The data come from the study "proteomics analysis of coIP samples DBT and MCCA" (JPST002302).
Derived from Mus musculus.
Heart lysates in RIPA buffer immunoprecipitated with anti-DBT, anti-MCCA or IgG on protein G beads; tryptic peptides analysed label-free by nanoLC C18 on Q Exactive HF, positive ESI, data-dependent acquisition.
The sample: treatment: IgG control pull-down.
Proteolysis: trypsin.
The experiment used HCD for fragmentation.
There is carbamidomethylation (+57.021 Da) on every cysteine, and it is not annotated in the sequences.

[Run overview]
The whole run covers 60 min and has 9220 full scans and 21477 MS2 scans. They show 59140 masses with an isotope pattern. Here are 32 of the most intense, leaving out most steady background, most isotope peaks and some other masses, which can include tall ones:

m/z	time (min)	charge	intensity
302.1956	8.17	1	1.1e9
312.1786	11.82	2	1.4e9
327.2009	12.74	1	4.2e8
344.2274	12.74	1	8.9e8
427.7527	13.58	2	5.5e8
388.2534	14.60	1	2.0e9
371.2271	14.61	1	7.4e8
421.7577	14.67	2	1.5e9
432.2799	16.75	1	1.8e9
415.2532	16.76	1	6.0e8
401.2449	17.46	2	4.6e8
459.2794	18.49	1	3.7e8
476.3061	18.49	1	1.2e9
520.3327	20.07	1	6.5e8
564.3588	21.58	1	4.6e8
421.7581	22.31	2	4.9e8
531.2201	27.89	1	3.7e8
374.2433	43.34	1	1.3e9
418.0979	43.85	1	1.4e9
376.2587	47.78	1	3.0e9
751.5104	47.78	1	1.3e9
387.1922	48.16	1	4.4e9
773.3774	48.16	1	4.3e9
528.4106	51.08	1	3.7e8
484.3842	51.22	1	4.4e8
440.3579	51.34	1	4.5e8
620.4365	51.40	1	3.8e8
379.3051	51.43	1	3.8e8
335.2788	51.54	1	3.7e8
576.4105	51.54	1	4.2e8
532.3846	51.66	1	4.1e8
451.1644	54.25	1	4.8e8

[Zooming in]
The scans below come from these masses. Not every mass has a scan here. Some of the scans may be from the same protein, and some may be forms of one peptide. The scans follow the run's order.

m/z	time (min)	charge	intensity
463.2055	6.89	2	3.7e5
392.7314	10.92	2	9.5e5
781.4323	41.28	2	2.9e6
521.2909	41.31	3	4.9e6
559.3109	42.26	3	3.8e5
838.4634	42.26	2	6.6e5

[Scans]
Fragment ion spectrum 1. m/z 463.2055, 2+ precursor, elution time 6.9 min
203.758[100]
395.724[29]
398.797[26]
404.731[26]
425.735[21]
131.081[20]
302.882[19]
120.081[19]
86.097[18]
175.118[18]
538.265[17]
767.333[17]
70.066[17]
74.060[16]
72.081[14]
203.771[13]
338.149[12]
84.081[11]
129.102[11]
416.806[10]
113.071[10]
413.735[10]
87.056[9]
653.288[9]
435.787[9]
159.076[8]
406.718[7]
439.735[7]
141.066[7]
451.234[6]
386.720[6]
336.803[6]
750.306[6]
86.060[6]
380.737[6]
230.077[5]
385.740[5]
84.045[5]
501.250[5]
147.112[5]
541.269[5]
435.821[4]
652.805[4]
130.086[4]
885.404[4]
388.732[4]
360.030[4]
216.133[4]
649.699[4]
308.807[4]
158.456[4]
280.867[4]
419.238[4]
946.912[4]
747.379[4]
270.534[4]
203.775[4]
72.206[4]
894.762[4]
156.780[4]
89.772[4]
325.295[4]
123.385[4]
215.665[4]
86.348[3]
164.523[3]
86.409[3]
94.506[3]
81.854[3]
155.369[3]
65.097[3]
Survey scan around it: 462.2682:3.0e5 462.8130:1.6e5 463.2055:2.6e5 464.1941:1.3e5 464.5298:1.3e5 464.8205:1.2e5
Possible sequences:
- GTNDSLM(+31.99)R: fairly high
Source protein: Desmin (Des, P31001)
Peak labels: 175.118 is y1, 338.149 is y2, 451.234 is y3, 538.265 is y4, 653.288 is y5, 767.333 is y6, 159.076 is b2, 750.306 is y6-NH3, 141.066 is b2-H2O, 131.081 is a2, 74.060 is imm. T, 86.097 is imm. L/I, 87.056 is imm. N

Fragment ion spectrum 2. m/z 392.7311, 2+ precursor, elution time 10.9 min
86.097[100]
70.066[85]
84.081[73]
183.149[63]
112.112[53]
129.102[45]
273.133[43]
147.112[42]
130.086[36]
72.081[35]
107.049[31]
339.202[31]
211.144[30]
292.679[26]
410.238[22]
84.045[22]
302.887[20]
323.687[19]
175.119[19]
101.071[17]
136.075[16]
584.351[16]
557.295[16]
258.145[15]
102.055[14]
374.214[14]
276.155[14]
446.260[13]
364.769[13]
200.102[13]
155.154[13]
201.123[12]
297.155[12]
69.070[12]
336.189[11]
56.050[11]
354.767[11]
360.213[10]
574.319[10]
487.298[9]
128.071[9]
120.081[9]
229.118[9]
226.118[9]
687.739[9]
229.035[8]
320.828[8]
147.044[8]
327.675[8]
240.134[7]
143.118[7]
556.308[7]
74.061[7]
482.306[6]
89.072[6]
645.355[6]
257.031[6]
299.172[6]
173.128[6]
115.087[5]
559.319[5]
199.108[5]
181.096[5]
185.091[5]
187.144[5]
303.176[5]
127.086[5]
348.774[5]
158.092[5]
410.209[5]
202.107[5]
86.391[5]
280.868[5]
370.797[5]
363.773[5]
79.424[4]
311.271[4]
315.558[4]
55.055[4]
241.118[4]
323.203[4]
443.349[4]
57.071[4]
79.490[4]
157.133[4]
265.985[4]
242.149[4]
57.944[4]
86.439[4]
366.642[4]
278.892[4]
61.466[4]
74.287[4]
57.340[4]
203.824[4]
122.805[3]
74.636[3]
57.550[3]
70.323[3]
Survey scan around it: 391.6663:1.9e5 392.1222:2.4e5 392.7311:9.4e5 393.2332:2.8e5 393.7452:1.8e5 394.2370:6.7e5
Possible sequences:
- (+26.02)-IAQAVEK: fairly high
Source protein: Beta-enolase (Eno3, P21550)
Peak labels: 147.112 is y1, 276.155 is y2, 446.260 is y4, 574.319 is y5, 645.355 is y6, 211.144 is b2, 339.202 is b3, 410.238 is b4, 129.102 is y1-H2O, 130.086 is y1-NH3, 258.145 is y2-H2O, 556.308 is y5-H2O, 557.295 is y5-NH3, 112.112 is a1, 183.149 is a2, 299.172 is internal QAV, 72.081 is imm. V, 84.045 is imm. E-H2O, 84.081 is imm. K-NH3, 86.097 is imm. L/I, 101.071 is imm. Q, 102.055 is imm. E

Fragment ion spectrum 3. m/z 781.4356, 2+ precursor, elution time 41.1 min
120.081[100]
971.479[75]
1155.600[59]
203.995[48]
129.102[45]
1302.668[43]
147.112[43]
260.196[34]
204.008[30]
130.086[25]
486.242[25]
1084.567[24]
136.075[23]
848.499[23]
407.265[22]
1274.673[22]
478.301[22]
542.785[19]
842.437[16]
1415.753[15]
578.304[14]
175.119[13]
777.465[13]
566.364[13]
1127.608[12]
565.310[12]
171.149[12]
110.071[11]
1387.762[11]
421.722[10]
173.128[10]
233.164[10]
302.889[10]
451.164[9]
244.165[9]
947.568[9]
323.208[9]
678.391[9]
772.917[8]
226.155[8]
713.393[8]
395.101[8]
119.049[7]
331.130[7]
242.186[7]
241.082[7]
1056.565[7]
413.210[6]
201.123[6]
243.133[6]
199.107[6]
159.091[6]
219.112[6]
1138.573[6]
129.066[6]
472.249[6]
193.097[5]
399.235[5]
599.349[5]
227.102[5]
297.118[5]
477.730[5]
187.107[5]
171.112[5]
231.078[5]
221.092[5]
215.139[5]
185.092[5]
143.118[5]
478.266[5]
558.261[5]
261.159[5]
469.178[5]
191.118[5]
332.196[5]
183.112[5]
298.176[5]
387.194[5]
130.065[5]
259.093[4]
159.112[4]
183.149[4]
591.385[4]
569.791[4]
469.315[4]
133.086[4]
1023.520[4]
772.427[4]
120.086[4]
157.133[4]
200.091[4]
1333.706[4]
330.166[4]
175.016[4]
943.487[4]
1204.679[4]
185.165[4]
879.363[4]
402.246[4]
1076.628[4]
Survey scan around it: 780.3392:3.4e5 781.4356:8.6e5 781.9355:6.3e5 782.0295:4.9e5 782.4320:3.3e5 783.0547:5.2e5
Possible sequences:
- RIESLNEEIAFLK: high
Source protein: Desmin (Des, P31001)
Peak labels: 147.112 is y1, 260.196 is y2, 407.265 is y3, 478.301 is y4, 591.385 is y5, 399.235 is b3, 599.349 is b5, 713.393 is b6, 842.437 is b7, 421.722 is b7^2, 971.479 is b8, 486.242 is b8^2, 1084.567 is b9, 542.785 is b9^2, 1155.600 is b10, 578.304 is b10^2, 1302.668 is b11, 1415.753 is b12, 129.102 is y1-H2O, 130.086 is y1-NH3, 242.186 is y2-H2O, 1274.673 is y11-H2O, 413.210 is b7-NH3^2, 477.730 is b8-NH3^2, 1138.573 is b10-NH3, 569.791 is b10-NH3^2, 943.487 is a8, 1056.565 is a9, 1127.608 is a10, 1387.762 is a12, 772.427 is prec-H2O^2, 772.917 is prec-NH3^2, 173.128 is internal SL-CO, 183.112 is internal SL-H2O, 191.118 is internal AF-CO, 201.123 is internal SL, 215.139 is internal IE-CO, 219.112 is internal AF, 233.164 is internal FL-CO, 241.082 is internal EE-H2O, 243.133 is internal IE, 259.093 is internal EE, 261.159 is internal FL, 330.166 is internal IES, 332.196 is internal IAF, 120.081 is imm. F

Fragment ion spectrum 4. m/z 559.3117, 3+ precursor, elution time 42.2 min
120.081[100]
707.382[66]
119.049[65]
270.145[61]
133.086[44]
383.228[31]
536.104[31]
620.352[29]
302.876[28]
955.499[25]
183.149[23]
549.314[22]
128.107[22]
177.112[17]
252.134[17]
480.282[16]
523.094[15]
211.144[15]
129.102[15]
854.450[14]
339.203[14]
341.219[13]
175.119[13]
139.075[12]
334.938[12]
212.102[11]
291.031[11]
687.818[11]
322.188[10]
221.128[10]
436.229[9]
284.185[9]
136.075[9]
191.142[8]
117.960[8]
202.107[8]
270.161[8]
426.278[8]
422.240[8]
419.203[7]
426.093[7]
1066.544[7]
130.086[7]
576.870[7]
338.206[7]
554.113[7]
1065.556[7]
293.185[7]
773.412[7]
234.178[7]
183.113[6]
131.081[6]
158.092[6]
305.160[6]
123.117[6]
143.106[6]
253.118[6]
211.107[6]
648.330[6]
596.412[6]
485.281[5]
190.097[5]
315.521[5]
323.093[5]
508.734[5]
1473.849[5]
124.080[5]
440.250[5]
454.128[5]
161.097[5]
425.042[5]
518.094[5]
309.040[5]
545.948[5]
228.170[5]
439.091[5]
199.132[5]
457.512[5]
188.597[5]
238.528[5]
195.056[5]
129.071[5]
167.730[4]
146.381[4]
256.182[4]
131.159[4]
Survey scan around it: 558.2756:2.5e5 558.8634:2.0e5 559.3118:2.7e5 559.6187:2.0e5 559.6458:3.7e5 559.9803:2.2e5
Possible sequences:
- (+42.01)-INLPIQTFSALNFR: fairly high
Source protein: Desmin (Des, P31001)
Peak labels: 175.119 is y1, 322.188 is y2, 436.229 is y3, 549.314 is y4, 620.352 is y5, 707.382 is y6, 854.450 is y7, 955.499 is y8, 270.145 is b2, 383.228 is b3, 480.282 is b4, 158.092 is y1-NH3, 305.160 is y2-NH3, 419.203 is y3-NH3, 1065.556 is y9-H2O, 252.134 is b2-H2O, 253.118 is b2-NH3, 128.107 is a1, 183.149 is internal LP-CO, 211.144 is internal LP, 339.203 is internal PIQ, 440.250 is internal PIQT, 120.081 is imm. F

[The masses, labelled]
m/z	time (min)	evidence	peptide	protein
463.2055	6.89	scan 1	GTNDSLM(+31.99)R	Des
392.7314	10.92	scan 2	(+26.02)-IAQAVEK	Eno3
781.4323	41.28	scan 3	RIESLNEEIAFLK	Des
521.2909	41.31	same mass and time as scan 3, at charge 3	RIESLNEEIAFLK	Des
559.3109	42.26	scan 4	(+42.01)-INLPIQTFSALNFR	Des
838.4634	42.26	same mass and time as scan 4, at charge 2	(+42.01)-INLPIQTFSALNFR	Des

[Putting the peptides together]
- Scans 1, 3 and 4: 3 peptides of Desmin (Des, P31001). These scans cover residues 227-239, 339-346 and 415-428 of its 469 residues.